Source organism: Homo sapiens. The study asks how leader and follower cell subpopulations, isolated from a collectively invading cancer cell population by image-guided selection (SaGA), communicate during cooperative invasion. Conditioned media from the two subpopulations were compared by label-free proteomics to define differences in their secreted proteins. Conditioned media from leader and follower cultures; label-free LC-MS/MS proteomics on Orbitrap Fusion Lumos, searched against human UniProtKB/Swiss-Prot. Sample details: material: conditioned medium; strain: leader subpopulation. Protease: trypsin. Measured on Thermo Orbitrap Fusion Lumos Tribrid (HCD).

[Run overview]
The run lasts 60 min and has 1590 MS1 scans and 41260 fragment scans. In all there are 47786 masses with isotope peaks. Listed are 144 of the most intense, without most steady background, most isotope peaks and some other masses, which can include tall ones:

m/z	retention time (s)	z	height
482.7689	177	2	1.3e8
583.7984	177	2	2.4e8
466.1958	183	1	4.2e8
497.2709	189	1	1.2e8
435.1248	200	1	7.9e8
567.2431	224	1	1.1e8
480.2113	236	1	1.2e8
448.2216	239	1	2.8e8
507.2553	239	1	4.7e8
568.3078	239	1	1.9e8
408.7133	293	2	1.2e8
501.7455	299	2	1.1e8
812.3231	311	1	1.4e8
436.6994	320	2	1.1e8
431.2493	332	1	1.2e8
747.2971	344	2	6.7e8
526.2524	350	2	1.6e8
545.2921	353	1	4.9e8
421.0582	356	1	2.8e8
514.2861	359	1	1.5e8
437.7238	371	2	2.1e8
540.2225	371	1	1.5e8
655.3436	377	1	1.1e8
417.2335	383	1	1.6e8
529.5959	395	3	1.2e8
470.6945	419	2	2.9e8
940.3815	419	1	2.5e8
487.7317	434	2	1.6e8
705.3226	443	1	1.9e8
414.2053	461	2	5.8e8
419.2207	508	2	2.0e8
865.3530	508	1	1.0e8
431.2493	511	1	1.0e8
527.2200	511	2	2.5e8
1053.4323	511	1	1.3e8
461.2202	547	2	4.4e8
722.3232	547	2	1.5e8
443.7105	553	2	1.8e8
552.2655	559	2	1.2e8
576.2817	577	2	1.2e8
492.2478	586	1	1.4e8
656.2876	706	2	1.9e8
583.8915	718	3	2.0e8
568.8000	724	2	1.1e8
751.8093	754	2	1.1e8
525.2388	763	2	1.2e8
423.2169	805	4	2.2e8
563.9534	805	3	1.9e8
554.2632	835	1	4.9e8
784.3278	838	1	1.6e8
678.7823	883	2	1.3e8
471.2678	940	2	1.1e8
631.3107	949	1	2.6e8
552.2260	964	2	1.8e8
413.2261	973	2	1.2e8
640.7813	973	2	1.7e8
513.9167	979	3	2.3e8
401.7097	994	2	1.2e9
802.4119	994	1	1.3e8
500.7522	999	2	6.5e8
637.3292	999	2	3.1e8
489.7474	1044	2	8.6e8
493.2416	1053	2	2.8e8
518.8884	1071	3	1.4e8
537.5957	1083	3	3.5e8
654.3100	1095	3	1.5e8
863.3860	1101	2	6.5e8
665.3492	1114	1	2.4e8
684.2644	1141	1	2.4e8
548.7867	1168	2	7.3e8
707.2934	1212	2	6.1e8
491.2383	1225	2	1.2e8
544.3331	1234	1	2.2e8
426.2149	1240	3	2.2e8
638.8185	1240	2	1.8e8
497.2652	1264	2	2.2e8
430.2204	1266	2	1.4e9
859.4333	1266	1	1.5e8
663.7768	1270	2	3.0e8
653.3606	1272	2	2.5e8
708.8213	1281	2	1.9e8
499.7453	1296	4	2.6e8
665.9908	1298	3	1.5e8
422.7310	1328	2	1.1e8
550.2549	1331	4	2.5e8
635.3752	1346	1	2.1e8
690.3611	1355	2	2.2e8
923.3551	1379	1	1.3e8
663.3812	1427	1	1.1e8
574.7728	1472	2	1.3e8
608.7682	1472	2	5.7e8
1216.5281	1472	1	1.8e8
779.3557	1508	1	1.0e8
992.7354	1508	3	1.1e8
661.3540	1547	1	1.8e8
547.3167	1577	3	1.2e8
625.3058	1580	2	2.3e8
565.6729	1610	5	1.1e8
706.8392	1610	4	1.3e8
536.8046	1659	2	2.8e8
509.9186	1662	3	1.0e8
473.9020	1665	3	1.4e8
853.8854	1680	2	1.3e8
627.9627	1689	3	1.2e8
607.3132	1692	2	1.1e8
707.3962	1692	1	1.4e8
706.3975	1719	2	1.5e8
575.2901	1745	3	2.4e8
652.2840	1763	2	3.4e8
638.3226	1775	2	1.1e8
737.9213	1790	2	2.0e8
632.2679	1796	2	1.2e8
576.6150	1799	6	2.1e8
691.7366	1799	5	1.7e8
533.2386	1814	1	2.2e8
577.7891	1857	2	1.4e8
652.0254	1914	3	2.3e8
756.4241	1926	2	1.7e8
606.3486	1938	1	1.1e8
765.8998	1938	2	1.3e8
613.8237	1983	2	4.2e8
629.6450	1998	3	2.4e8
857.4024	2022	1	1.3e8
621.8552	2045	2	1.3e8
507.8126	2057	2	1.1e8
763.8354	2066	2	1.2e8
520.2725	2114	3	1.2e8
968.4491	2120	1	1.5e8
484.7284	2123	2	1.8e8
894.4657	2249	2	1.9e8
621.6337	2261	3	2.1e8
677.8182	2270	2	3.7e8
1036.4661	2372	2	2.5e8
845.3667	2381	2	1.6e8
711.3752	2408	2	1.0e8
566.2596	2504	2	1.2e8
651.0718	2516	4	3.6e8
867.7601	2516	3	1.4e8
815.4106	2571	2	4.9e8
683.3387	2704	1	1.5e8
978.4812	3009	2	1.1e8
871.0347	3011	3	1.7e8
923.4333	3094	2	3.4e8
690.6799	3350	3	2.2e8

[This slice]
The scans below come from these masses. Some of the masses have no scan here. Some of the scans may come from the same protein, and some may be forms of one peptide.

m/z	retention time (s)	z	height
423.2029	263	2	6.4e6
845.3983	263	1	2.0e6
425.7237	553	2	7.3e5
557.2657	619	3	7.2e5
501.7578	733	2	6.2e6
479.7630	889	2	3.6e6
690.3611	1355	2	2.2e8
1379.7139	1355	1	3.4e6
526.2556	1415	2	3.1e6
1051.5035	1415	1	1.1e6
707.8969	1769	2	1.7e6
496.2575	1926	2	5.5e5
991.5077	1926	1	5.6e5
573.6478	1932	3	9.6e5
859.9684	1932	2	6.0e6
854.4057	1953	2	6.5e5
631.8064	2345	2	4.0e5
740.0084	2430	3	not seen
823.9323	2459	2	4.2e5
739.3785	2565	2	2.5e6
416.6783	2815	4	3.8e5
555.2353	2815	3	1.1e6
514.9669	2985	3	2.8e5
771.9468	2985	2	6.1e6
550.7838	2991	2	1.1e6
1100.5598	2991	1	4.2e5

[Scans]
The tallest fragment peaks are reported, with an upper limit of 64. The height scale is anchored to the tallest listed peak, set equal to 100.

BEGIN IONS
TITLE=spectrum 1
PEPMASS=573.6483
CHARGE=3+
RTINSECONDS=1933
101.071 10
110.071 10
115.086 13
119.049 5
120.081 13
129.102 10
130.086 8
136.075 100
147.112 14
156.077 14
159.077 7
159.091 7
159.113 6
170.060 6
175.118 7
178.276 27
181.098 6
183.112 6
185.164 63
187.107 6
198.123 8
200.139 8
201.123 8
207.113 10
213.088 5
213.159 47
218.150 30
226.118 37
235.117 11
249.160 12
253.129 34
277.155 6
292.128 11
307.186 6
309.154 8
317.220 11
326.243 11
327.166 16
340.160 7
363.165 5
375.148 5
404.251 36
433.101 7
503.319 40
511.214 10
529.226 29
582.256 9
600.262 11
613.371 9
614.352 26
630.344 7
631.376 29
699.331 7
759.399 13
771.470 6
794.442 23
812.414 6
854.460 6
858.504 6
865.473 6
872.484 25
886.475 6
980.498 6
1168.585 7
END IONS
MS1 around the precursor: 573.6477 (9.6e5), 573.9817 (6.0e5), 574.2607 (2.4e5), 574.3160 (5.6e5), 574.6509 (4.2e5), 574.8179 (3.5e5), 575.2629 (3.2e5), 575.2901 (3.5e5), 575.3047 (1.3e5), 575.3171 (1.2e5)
Proposed peptide: VILPQTSDAYQVSVAK - confident
Source protein: Adhesion G-protein coupled receptor G6 (ADGRG6, Q86SQ4)
Annotation: 101.071 [Q immonium], 129.102 [y1-H2O], 130.086 [y1-NH3], 136.075 [Y immonium], 147.112 [y1], 159.113 [y3^2], 185.164 [a2], 187.107 [VS internal], 198.123 [PQ-CO internal], 200.139 [y2-H2O], 201.123 [y2-NH3], 213.159 [b2], 218.150 [y2], 226.118 [PQ internal], 292.128 [YQ internal], 307.186 [y6-H2O^2], 309.154 [PQT-H2O internal], 317.220 [y3], 326.243 [b3], 327.166 [PQT internal], 363.165 [AYQ internal], 375.148 [TSDA internal], 404.251 [y4], 503.319 [y5], 529.226 [PQTSD internal], 600.262 [PQTSDA internal], 613.371 [y6-H2O], 614.352 [y6-NH3], 631.376 [y6], 794.442 [y7], 854.460 [b8], 865.473 [y8], 980.498 [y9], 1168.585 [y11]

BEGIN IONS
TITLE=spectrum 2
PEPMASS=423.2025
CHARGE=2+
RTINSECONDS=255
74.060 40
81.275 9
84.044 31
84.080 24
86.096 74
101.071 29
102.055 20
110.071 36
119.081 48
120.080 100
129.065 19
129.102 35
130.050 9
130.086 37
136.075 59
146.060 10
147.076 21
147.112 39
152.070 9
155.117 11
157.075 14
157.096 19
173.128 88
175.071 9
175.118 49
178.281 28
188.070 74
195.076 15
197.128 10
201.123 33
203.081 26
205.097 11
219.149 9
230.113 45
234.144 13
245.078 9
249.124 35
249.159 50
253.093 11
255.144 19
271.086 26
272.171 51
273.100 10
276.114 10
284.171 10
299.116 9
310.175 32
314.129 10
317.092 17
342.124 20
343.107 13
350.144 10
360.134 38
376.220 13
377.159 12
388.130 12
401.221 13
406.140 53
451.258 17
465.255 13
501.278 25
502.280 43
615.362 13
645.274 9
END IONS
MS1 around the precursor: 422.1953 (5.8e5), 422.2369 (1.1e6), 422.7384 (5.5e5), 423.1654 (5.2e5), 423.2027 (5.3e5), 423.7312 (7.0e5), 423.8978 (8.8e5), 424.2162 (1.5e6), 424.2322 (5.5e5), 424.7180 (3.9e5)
Proposed peptide: SLEDEPR - probable
Source protein: Adhesion G-protein coupled receptor G6 (ADGRG6, Q86SQ4)
Annotation: 84.044 [E-H2O immonium], 86.096 [L/I immonium], 102.055 [E immonium], 173.128 [a2], 175.118 [y1], 201.123 [b2], 255.144 [y2-NH3], 272.171 [y2]

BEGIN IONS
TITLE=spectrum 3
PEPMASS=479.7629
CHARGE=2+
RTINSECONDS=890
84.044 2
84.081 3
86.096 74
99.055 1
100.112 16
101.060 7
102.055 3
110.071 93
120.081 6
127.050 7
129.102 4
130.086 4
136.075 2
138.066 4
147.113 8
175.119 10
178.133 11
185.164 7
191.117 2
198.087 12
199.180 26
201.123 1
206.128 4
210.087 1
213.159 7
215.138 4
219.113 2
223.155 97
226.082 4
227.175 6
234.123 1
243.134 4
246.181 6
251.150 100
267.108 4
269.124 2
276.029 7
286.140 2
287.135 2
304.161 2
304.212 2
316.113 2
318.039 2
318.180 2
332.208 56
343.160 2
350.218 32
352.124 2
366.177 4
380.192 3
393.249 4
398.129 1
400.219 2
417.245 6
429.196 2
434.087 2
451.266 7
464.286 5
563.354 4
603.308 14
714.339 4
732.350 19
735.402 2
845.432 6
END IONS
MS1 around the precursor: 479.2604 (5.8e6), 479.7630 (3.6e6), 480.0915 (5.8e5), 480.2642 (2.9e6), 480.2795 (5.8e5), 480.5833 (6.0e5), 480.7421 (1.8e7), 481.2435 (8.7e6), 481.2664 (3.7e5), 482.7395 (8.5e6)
Proposed peptide: ILEGELER - probable
Source protein: Tropomyosin alpha-4 chain (TPM4, P67936) (or a close relative)
Annotation: 84.044 [E-H2O immonium], 86.096 [L/I immonium], 102.055 [E immonium], 175.119 [y1], 199.180 [a2], 227.175 [b2], 287.135 [y2-NH3], 304.161 [y2], 316.113 [EGE internal], 400.219 [y3-NH3], 417.245 [y3], 429.196 [LEGE internal], 603.308 [y5], 714.339 [y6-H2O], 732.350 [y6], 845.432 [y7]

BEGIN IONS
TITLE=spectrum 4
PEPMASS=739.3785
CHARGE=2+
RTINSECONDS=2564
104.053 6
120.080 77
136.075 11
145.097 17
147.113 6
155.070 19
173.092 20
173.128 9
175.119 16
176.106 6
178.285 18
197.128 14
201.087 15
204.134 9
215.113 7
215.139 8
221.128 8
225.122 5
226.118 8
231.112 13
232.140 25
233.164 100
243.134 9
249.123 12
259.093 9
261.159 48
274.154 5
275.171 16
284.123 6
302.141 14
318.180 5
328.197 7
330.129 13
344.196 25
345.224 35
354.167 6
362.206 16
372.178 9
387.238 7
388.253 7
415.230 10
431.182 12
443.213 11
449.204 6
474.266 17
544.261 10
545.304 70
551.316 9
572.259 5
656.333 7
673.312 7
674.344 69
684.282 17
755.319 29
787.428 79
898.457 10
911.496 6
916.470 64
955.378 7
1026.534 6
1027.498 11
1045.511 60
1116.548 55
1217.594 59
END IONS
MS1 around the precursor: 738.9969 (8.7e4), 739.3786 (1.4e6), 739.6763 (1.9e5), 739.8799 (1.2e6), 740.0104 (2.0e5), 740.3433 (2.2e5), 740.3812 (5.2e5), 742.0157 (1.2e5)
Proposed peptide: IFTAEELEAEIGR - confident
Source protein: Heat shock 70 kDa protein 13 (HSPA13, P48723)
Annotation: 120.080 [F immonium], 145.097 [TA-CO internal], 173.092 [TA internal], 175.119 [y1], 201.087 [AE internal], 215.113 [y2-NH3], 215.139 [EL-CO internal], 221.128 [FT-CO internal], 225.122 [EL-H2O internal], 231.112 [FT-H2O internal], 232.140 [y2], 233.164 [a2], 243.134 [EL internal], 249.123 [FT internal], 259.093 [EE internal], 261.159 [b2], 328.197 [y3-NH3], 330.129 [AEE internal], 344.196 [b3-H2O], 345.224 [y3], 354.167 [EEL-H2O internal], 362.206 [b3], 372.178 [EEL internal], 415.230 [b4-H2O], 443.213 [AEEL internal], 449.204 [FTAE internal], 474.266 [y4], 545.304 [y5], 656.333 [y6-H2O], 673.312 [b6-H2O], 674.344 [y6], 787.428 [y7], 898.457 [y8-H2O], 916.470 [y8], 1027.498 [y9-H2O], 1045.511 [y9], 1116.548 [y10], 1217.594 [y11]

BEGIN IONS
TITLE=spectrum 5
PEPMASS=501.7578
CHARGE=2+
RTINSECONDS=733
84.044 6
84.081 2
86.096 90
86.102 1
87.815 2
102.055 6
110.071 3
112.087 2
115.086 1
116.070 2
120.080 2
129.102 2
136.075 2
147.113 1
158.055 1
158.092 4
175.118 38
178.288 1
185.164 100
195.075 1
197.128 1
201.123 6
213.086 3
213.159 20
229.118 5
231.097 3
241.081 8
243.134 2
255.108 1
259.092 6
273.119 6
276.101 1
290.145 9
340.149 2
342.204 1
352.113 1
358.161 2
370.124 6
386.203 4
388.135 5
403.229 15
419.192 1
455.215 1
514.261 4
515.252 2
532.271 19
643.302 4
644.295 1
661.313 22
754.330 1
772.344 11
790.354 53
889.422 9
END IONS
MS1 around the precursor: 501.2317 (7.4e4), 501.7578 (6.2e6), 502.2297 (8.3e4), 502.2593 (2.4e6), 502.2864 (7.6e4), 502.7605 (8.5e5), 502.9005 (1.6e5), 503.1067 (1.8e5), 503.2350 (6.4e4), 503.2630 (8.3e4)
Proposed peptide: LVEEELDR - confident
Source protein: Tropomyosin alpha-4 chain (TPM4, P67936) (or a close relative)
Annotation: 84.044 [E-H2O immonium], 86.096 [L/I immonium], 102.055 [E immonium], 112.087 [R-NH3 immonium], 158.092 [y1-NH3], 175.118 [y1], 185.164 [a2], 201.123 [VE-CO internal], 213.159 [b2], 229.118 [VE internal], 231.097 [EE-CO internal], 241.081 [EE-H2O internal], 243.134 [EL internal], 259.092 [EE internal], 273.119 [y2-NH3], 290.145 [y2], 340.149 [VEE-H2O internal], 342.204 [b3], 358.161 [VEE internal], 370.124 [EEE-H2O internal], 386.203 [y3-NH3], 388.135 [EEE internal], 403.229 [y3], 514.261 [y4-H2O], 532.271 [y4], 643.302 [y5-H2O], 661.313 [y5], 772.344 [y6-H2O], 790.354 [y6], 889.422 [y7]

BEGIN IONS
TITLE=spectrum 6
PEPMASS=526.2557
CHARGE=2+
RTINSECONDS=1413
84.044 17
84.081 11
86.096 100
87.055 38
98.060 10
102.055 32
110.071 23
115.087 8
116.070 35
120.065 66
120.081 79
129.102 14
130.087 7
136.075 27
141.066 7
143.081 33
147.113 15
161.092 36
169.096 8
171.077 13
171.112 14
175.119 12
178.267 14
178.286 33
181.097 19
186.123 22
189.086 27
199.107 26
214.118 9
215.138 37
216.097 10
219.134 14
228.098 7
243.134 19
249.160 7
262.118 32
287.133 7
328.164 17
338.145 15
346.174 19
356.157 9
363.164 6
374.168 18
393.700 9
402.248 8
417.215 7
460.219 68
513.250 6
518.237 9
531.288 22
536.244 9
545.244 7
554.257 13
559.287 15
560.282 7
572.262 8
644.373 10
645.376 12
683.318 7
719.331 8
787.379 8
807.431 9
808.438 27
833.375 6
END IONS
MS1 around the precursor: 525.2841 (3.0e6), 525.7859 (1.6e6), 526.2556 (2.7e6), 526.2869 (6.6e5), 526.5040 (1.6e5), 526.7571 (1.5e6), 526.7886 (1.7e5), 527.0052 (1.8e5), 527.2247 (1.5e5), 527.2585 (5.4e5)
Proposed peptide: STGGAPTFNVT - confident
Source protein: Profilin-1 (PFN1, P07737)
Annotation: 87.055 [N immonium], 102.055 [y1-H2O], 120.065 [y1], 120.081 [F immonium], 161.092 [a2], 171.077 [b2-H2O], 189.086 [b2], 216.097 [TGG internal], 219.134 [y2], 228.098 [b3-H2O], 287.133 [TGGA internal], 346.174 [a5], 356.157 [b5-H2O], 363.164 [TFN internal], 374.168 [b5], 417.215 [APTF internal], 460.219 [PTFN internal], 554.257 [b7-H2O], 559.287 [PTFNV internal], 572.262 [b7], 719.331 [b8], 833.375 [b9]

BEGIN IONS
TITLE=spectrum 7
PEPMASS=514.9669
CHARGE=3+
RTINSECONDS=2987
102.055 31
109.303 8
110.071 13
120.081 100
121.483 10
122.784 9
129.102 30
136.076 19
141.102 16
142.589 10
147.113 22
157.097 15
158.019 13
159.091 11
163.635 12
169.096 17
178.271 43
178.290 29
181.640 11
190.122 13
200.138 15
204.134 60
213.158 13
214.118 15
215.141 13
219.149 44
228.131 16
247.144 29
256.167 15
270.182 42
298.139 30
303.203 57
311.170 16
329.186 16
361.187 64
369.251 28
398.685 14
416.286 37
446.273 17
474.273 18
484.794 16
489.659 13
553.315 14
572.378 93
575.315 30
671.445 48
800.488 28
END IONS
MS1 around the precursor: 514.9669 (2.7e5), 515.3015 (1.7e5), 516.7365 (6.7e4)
Proposed peptide: FVNITPAEVGVLVGK - confident
Source protein: Profilin-1 (PFN1, P07737)
Annotation: 102.055 [E immonium], 120.081 [F immonium], 129.102 [y1-H2O], 141.102 [PA-CO internal], 147.113 [y1], 157.097 [VG internal], 169.096 [PA internal], 204.134 [y2], 213.158 [VL internal], 214.118 [VN internal], 215.141 [IT internal], 219.149 [a2], 247.144 [b2], 256.167 [VGV internal], 270.182 [GVL internal], 298.139 [PAE internal], 303.203 [y3], 361.187 [b3], 369.251 [VGVL internal], 416.286 [y4], 446.273 [a4], 474.273 [b4], 484.794 [y10^2], 572.378 [y6], 575.315 [b5], 671.445 [y7], 800.488 [y8]

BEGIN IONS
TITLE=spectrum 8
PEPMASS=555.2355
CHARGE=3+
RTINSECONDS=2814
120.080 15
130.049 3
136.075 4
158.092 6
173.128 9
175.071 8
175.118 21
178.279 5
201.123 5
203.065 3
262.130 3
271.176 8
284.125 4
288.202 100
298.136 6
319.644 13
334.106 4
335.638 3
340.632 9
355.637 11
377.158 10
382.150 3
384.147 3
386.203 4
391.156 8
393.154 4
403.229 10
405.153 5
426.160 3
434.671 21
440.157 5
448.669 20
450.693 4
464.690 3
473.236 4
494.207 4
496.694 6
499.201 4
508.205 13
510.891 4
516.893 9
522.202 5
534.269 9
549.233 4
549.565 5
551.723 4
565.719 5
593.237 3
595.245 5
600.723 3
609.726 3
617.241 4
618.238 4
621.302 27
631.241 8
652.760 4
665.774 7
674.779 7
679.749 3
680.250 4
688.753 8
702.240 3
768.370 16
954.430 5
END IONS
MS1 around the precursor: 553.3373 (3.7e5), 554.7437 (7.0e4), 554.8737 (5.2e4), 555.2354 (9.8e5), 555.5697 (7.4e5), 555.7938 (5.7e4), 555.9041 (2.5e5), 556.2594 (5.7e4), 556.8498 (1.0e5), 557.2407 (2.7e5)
Proposed peptide: DSLLQDGEFSMDLR + a calcium ion in place of two protons (+37.947 Da) (site open) - probable
Source protein: Profilin-1 (PFN1, P07737)
Annotation: 120.080 [F immonium], 158.092 [y1-NH3], 173.128 [SL-CO internal], 175.071 [a2], 175.118 [y1], 201.123 [SL internal], 203.065 [b2], 271.176 [y2-NH3], 288.202 [y2], 298.136 [b3-H2O], 334.106 [SMD internal], 386.203 [y3-NH3], 403.229 [y3], 508.205 [LLQD(ca) internal], 516.893 [y13^3], 534.269 [y4], 549.233 [p-H2O^3], 549.565 [p-NH3^3], 609.726 [y10-NH3^2], 618.238 [y10^2], 621.302 [y5], 665.774 [y11-H2O^2], 674.779 [y11^2], 768.370 [y6], 954.430 [y8]

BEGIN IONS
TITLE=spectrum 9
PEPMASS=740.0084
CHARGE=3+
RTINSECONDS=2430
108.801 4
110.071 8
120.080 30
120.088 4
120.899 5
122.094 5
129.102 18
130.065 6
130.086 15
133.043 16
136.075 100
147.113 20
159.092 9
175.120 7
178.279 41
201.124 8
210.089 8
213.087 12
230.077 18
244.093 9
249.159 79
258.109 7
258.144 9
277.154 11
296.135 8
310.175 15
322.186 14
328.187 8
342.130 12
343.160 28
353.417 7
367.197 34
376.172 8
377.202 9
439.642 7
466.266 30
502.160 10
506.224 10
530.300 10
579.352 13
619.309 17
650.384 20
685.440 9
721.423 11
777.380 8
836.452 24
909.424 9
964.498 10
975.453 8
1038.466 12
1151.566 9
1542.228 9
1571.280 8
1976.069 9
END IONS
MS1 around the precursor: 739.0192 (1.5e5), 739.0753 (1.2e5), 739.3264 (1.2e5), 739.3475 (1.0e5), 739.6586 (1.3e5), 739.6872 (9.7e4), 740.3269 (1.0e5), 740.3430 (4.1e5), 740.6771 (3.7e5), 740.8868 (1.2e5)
Proposed peptide: YIDNLMADGTC(cam)QDAAIVGYK - confident
Source protein: Profilin-1 (PFN1, P07737)
Annotation: 129.102 [y1-H2O], 130.086 [y1-NH3], 133.043 [C(cam) immonium], 136.075 [Y immonium], 147.113 [y1], 230.077 [DN internal], 244.093 [QD internal], 249.159 [a2], 258.109 [DAA internal], 277.154 [b2], 310.175 [y2], 343.160 [IDN internal], 367.197 [y3], 466.266 [y4], 506.224 [b4], 579.352 [y5], 619.309 [b5], 650.384 [y6], 721.423 [y7], 836.452 [y8]

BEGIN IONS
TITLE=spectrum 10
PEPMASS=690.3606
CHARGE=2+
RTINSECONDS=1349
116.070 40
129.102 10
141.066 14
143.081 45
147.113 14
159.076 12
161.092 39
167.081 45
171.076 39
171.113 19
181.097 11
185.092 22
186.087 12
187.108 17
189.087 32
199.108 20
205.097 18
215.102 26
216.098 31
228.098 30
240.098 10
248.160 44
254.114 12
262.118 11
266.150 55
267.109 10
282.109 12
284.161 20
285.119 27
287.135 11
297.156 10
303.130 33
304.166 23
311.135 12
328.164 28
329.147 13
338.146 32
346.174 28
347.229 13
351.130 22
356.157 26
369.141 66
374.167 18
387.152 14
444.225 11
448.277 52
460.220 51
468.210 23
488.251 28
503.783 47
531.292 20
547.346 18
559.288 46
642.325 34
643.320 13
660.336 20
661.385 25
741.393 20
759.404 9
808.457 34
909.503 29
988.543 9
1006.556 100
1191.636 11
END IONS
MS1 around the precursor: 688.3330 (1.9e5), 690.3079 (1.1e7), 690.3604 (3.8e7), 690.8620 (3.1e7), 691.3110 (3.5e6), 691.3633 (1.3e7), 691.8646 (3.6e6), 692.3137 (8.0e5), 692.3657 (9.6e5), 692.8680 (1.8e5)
Relative to scan 6, the neutral mass is about 328.21 Da heavier. Recurring here: that scan's b2 and b5. Moved by the same mass: scan 6's y1 to 448.277 (y4 here), y2 to 547.346 (y5 here).
Proposed peptide: STGGAPTFNVTVTK - confident
Source protein: Profilin-1 (PFN1, P07737)
Annotation: 129.102 [y1-H2O], 141.066 [TG-H2O internal], 147.113 [y1], 159.076 [TG internal], 161.092 [a2], 171.076 [b2-H2O], 171.113 [PT-CO internal], 181.097 [PT-H2O internal], 186.087 [GGA internal], 189.087 [b2], 199.108 [PT internal], 216.098 [TGG internal], 228.098 [b3-H2O], 248.160 [y2], 262.118 [FN internal], 285.119 [b4-H2O], 287.135 [TGGA internal], 303.130 [b4], 346.174 [a5], 347.229 [y3], 356.157 [b5-H2O], 374.167 [b5], 448.277 [y4], 460.220 [PTFN internal], 503.783 [y9^2], 547.346 [y5], 559.288 [PTFNV internal], 660.336 [PTFNVT internal], 661.385 [y6], 808.457 [y7], 909.503 [y8], 988.543 [y9-H2O], 1006.556 [y9], 1191.636 [y12]

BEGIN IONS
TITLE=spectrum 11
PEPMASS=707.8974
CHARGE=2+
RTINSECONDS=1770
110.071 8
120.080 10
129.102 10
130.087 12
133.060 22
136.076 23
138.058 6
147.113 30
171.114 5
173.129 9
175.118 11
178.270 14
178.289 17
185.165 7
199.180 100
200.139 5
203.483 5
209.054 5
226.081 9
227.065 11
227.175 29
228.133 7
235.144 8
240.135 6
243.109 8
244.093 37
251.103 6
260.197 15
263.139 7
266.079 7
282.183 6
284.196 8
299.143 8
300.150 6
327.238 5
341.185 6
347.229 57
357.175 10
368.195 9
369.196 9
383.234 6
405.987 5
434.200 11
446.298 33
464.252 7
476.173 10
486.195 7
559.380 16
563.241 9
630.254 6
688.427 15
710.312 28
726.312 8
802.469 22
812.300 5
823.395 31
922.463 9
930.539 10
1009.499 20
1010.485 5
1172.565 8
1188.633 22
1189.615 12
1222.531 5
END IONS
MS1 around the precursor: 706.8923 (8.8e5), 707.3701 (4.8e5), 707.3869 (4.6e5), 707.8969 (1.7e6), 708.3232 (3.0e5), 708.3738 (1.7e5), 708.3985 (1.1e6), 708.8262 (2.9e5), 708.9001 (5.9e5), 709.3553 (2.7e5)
Proposed peptide: LLGSNQNEIVSLK - confident
Source protein: Adhesion G-protein coupled receptor G6 (ADGRG6, Q86SQ4)
Annotation: 129.102 [y1-H2O], 130.087 [y1-NH3], 147.113 [y1], 171.114 [LG internal], 199.180 [a2], 226.081 [NE-H2O internal], 227.175 [b2], 243.109 [NQ internal], 244.093 [NE internal], 260.197 [y2], 284.196 [b3], 347.229 [y3], 357.175 [NEI internal], 446.298 [y4], 486.195 [NQNE internal], 559.380 [y5], 688.427 [y6], 802.469 [y7], 930.539 [y8], 1188.633 [y11]

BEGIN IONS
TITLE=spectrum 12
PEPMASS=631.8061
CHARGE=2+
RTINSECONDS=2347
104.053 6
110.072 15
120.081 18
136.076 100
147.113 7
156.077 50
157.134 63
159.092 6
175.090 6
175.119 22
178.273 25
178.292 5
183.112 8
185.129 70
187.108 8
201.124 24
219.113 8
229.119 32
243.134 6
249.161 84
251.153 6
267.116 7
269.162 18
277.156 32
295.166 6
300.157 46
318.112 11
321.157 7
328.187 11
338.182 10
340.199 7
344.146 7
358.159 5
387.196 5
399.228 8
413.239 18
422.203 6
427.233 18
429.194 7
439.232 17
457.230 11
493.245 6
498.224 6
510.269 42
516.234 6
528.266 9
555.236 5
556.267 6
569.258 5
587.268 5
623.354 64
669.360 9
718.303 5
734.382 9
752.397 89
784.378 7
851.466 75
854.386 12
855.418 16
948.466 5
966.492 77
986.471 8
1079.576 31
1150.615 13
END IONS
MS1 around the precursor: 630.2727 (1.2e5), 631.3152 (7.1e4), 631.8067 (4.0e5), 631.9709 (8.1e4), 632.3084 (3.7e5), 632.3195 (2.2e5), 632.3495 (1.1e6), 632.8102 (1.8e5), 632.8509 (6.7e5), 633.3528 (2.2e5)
Proposed peptide: IYMADLESALH - confident
Source protein: Sulfhydryl oxidase 1 (QSOX1, O00391)
Annotation: 104.053 [M immonium], 110.072 [H immonium], 136.076 [Y immonium], 156.077 [y1], 249.161 [a2], 251.153 [y2-H2O], 269.162 [y2], 277.156 [b2], 300.157 [ADL internal], 318.112 [MAD internal], 340.199 [y3], 427.233 [y4], 556.267 [y5], 669.360 [y6], 784.378 [y7], 855.418 [y8], 986.471 [y9]

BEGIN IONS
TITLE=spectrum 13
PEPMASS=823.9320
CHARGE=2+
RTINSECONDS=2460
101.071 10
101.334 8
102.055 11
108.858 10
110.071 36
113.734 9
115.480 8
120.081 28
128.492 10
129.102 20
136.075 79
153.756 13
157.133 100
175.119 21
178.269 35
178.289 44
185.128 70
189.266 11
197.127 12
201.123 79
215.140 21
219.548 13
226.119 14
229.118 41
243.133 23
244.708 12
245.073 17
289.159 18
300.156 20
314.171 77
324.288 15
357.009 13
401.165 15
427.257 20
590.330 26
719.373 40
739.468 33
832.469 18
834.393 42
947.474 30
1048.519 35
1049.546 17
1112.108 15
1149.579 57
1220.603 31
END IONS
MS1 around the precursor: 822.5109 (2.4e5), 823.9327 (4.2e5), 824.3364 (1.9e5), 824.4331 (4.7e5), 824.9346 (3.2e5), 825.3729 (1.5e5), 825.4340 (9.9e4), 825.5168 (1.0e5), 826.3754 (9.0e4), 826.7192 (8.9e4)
Proposed peptide: AIELATTLDESLTNR - confident
Source protein: N-alpha-acetyltransferase 15, NatA auxiliary subunit (NAA15, Q9BXJ9)
Annotation: 102.055 [E immonium], 157.133 [a2], 175.119 [y1], 185.128 [b2], 197.127 [TL-H2O internal], 201.123 [SL internal], 215.140 [TL internal], 229.118 [LD internal], 243.133 [IE internal], 289.159 [y2], 314.171 [b3], 427.257 [b4], 590.330 [y5], 719.373 [y6], 834.393 [y7], 947.474 [y8], 1048.519 [y9], 1149.579 [y10], 1220.603 [y11]

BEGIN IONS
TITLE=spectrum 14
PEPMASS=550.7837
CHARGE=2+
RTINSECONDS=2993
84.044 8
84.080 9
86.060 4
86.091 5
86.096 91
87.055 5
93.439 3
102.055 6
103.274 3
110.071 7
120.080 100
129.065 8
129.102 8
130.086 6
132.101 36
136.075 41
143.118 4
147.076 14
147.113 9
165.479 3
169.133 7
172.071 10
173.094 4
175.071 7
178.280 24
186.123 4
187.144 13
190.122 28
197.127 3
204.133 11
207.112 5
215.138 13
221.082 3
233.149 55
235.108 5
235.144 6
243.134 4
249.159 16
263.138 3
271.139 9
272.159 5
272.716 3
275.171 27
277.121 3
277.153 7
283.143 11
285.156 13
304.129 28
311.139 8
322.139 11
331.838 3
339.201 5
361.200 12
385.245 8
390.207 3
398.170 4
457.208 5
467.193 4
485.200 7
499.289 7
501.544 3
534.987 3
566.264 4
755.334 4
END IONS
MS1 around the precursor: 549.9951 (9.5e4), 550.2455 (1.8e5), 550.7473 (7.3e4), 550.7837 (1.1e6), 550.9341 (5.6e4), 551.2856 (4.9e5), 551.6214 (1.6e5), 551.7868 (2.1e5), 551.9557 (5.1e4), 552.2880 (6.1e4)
Proposed peptide: SSFYVNGLTL - confident
Source protein: Profilin-1 (PFN1, P07737)
Annotation: 86.096 [L/I immonium], 87.055 [N immonium], 120.080 [F immonium], 132.101 [y1], 136.075 [Y immonium], 147.076 [a2], 172.071 [NG internal], 175.071 [b2], 207.112 [SF-CO internal], 215.138 [y2-H2O], 233.149 [y2], 235.108 [SF internal], 235.144 [YV-CO internal], 263.138 [YV internal], 271.139 [VNG internal], 272.159 [GLT internal], 283.143 [FY-CO internal], 285.156 [NGL internal], 304.129 [b3-H2O], 311.139 [FY internal], 322.139 [b3], 385.245 [y4-H2O], 398.170 [SFY internal], 457.208 [a4], 467.193 [b4-H2O], 485.200 [b4], 499.289 [y5-H2O], 566.264 [b5-H2O], 755.334 [b7]

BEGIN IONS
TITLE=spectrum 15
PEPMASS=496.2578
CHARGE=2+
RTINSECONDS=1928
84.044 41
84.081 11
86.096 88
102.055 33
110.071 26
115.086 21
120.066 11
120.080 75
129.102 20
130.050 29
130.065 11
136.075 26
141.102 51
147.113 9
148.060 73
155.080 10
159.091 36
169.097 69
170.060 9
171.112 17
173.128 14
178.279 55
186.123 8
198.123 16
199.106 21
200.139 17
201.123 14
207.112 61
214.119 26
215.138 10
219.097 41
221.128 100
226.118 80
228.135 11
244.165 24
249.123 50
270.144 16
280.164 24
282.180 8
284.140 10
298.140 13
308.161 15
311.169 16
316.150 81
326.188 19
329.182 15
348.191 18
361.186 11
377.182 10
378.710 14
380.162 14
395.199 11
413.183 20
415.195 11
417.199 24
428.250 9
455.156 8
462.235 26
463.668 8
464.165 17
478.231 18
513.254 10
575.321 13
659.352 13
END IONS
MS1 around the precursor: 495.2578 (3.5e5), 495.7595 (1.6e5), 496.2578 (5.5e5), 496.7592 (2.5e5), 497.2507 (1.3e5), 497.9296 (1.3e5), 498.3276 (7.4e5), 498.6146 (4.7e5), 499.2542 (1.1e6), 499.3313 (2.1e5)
Proposed peptide: TFVNITPAE - confident
Source protein: Profilin-1 (PFN1, P07737)
Annotation: 84.044 [E-H2O immonium], 86.096 [L/I immonium], 102.055 [E immonium], 120.080 [F immonium], 130.050 [y1-H2O], 148.060 [y1], 219.097 [y2], 221.128 [a2], 249.123 [b2], 270.144 [TPA internal], 298.140 [y3-H2O], 311.169 [NIT-H2O internal], 316.150 [y3], 329.182 [NIT internal], 348.191 [b3], 361.186 [FVN internal], 417.199 [y4], 428.250 [VNIT internal], 462.235 [b4], 575.321 [b5]

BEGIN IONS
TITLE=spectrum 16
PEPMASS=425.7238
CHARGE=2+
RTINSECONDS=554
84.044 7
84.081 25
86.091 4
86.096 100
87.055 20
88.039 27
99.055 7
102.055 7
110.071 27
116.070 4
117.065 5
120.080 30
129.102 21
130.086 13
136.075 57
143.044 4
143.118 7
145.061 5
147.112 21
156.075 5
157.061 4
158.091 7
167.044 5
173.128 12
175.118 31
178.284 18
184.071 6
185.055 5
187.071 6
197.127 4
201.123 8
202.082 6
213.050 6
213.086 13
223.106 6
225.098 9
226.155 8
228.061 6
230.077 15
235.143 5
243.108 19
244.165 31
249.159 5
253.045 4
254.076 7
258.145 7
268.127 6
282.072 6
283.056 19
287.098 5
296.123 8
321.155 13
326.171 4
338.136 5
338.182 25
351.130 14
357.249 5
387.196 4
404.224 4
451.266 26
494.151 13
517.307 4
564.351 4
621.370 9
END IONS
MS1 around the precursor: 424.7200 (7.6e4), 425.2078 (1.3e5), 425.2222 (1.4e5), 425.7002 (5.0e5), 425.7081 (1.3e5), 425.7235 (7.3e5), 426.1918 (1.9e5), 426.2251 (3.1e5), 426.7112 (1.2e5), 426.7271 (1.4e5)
Proposed peptide: NDGIIYR - confident
Source protein: Adhesion G-protein coupled receptor G6 (ADGRG6, Q86SQ4)
Annotation: 86.096 [L/I immonium], 87.055 [a1], 88.039 [D immonium], 136.075 [Y immonium], 158.091 [y1-NH3], 175.118 [y1], 202.082 [a2], 213.050 [b2-NH3], 230.077 [b2], 287.098 [b3], 321.155 [y2-NH3], 338.182 [y2], 451.266 [y3], 564.351 [y4], 621.370 [y5]

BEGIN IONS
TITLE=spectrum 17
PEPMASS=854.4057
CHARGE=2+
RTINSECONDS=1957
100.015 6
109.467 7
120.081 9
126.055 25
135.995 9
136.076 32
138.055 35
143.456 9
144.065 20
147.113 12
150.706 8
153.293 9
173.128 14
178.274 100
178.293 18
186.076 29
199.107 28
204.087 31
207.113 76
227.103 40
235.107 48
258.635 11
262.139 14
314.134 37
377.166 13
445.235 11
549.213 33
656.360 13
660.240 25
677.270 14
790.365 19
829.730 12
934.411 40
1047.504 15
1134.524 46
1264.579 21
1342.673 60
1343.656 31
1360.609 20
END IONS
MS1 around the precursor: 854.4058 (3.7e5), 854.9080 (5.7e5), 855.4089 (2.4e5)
Proposed peptide: AYIPESLGSLQGDDDK - confident
Source protein: Semaphorin-4B (SEMA4B, Q9NPR2)
Annotation: 136.076 [Y immonium], 147.113 [y1], 199.107 [PE-CO internal], 207.113 [a2], 227.103 [PE internal], 235.107 [b2], 262.139 [y2], 314.134 [PES internal], 377.166 [y3], 549.213 [y5], 660.240 [y6-NH3], 677.270 [y6], 790.365 [y7], 934.411 [y9], 1047.504 [y10], 1134.524 [y11], 1360.609 [y13]

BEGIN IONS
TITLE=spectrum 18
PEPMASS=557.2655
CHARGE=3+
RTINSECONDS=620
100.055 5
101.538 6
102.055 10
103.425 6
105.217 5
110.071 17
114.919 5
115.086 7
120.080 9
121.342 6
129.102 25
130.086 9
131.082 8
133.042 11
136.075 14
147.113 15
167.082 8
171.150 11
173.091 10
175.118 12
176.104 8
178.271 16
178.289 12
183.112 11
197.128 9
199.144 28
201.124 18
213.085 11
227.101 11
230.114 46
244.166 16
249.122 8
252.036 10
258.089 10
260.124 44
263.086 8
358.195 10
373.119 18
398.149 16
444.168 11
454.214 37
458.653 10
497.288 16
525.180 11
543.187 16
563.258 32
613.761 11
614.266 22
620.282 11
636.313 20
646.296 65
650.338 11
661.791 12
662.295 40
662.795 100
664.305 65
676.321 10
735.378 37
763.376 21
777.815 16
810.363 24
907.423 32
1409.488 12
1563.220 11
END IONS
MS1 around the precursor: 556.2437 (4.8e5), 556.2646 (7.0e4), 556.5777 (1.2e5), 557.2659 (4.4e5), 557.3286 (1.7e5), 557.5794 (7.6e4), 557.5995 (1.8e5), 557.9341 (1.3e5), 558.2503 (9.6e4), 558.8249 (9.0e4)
Proposed peptide: RNYETVPC(cam)DSTISK - confident
Source protein: Adhesion G-protein coupled receptor G6 (ADGRG6, Q86SQ4)
Annotation: 102.055 [E immonium], 129.102 [y1-H2O], 130.086 [y1-NH3], 133.042 [C(cam) immonium], 136.075 [Y immonium], 147.113 [y1], 373.119 [PC(cam)D internal], 454.214 [y8^2], 563.258 [b4], 636.313 [a5], 646.296 [b5-H2O], 650.338 [y6], 662.295 [b11^2], 664.305 [b5], 735.378 [a6], 763.376 [b6], 810.363 [y7], 907.423 [y8]

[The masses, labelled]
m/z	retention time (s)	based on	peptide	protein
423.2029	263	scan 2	SLEDEPR	ADGRG6
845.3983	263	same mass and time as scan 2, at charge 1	SLEDEPR	ADGRG6
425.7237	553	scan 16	NDGIIYR	ADGRG6
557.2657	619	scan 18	RNYETVPC(cam)DSTISK	ADGRG6
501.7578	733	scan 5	LVEEELDR	TPM4 (or a close relative)
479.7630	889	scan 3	ILEGELER	TPM4 (or a close relative)
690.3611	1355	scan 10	STGGAPTFNVTVTK	PFN1
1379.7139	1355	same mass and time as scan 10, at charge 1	STGGAPTFNVTVTK	PFN1
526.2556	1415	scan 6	STGGAPTFNVT	PFN1
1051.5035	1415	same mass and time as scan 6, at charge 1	STGGAPTFNVT	PFN1
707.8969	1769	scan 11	LLGSNQNEIVSLK	ADGRG6
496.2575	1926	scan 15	TFVNITPAE	PFN1
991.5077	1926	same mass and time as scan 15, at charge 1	TFVNITPAE	PFN1
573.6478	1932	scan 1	VILPQTSDAYQVSVAK	ADGRG6
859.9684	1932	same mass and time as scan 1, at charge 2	VILPQTSDAYQVSVAK	ADGRG6
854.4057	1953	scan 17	AYIPESLGSLQGDDDK	SEMA4B
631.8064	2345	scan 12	IYMADLESALH	QSOX1
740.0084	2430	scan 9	YIDNLMADGTC(cam)QDAAIVGYK	PFN1
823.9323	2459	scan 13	AIELATTLDESLTNR	NAA15
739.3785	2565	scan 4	IFTAEELEAEIGR	HSPA13
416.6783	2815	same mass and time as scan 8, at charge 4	DSLLQDGEFSMDLR, carrying a calcium ion in place of two protons (+37.947 Da) at an undetermined site	PFN1
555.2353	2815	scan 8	DSLLQDGEFSMDLR + a calcium ion in place of two protons (+37.947 Da) (site open)	PFN1
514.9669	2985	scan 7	FVNITPAEVGVLVGK	PFN1
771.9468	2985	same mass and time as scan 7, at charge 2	FVNITPAEVGVLVGK	PFN1
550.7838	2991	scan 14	SSFYVNGLTL	PFN1
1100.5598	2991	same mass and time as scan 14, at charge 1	SSFYVNGLTL	PFN1

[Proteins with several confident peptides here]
- Scans 1, 2, 11, 16 and 18: 5 peptides of Adhesion G-protein coupled receptor G6 (ADGRG6, Q86SQ4). These scans cover residues 158-173, 270-283, 292-304, 407-413 and 469-475 of its 1221 residues.
- Scans 3 and 5: 2 peptides of Tropomyosin alpha-4 chain (TPM4, P67936). These scans cover residues 58-65 and 135-142 of its 248 residues. Each could also come from a close relative.
- Scans 6, 7, 8, 9, 10, 14 and 15: 7 peptides of Profilin-1 (PFN1, P07737). These scans cover residues 7-26, 39-54, 57-66, 76-89 and 92-105 of its 140 residues.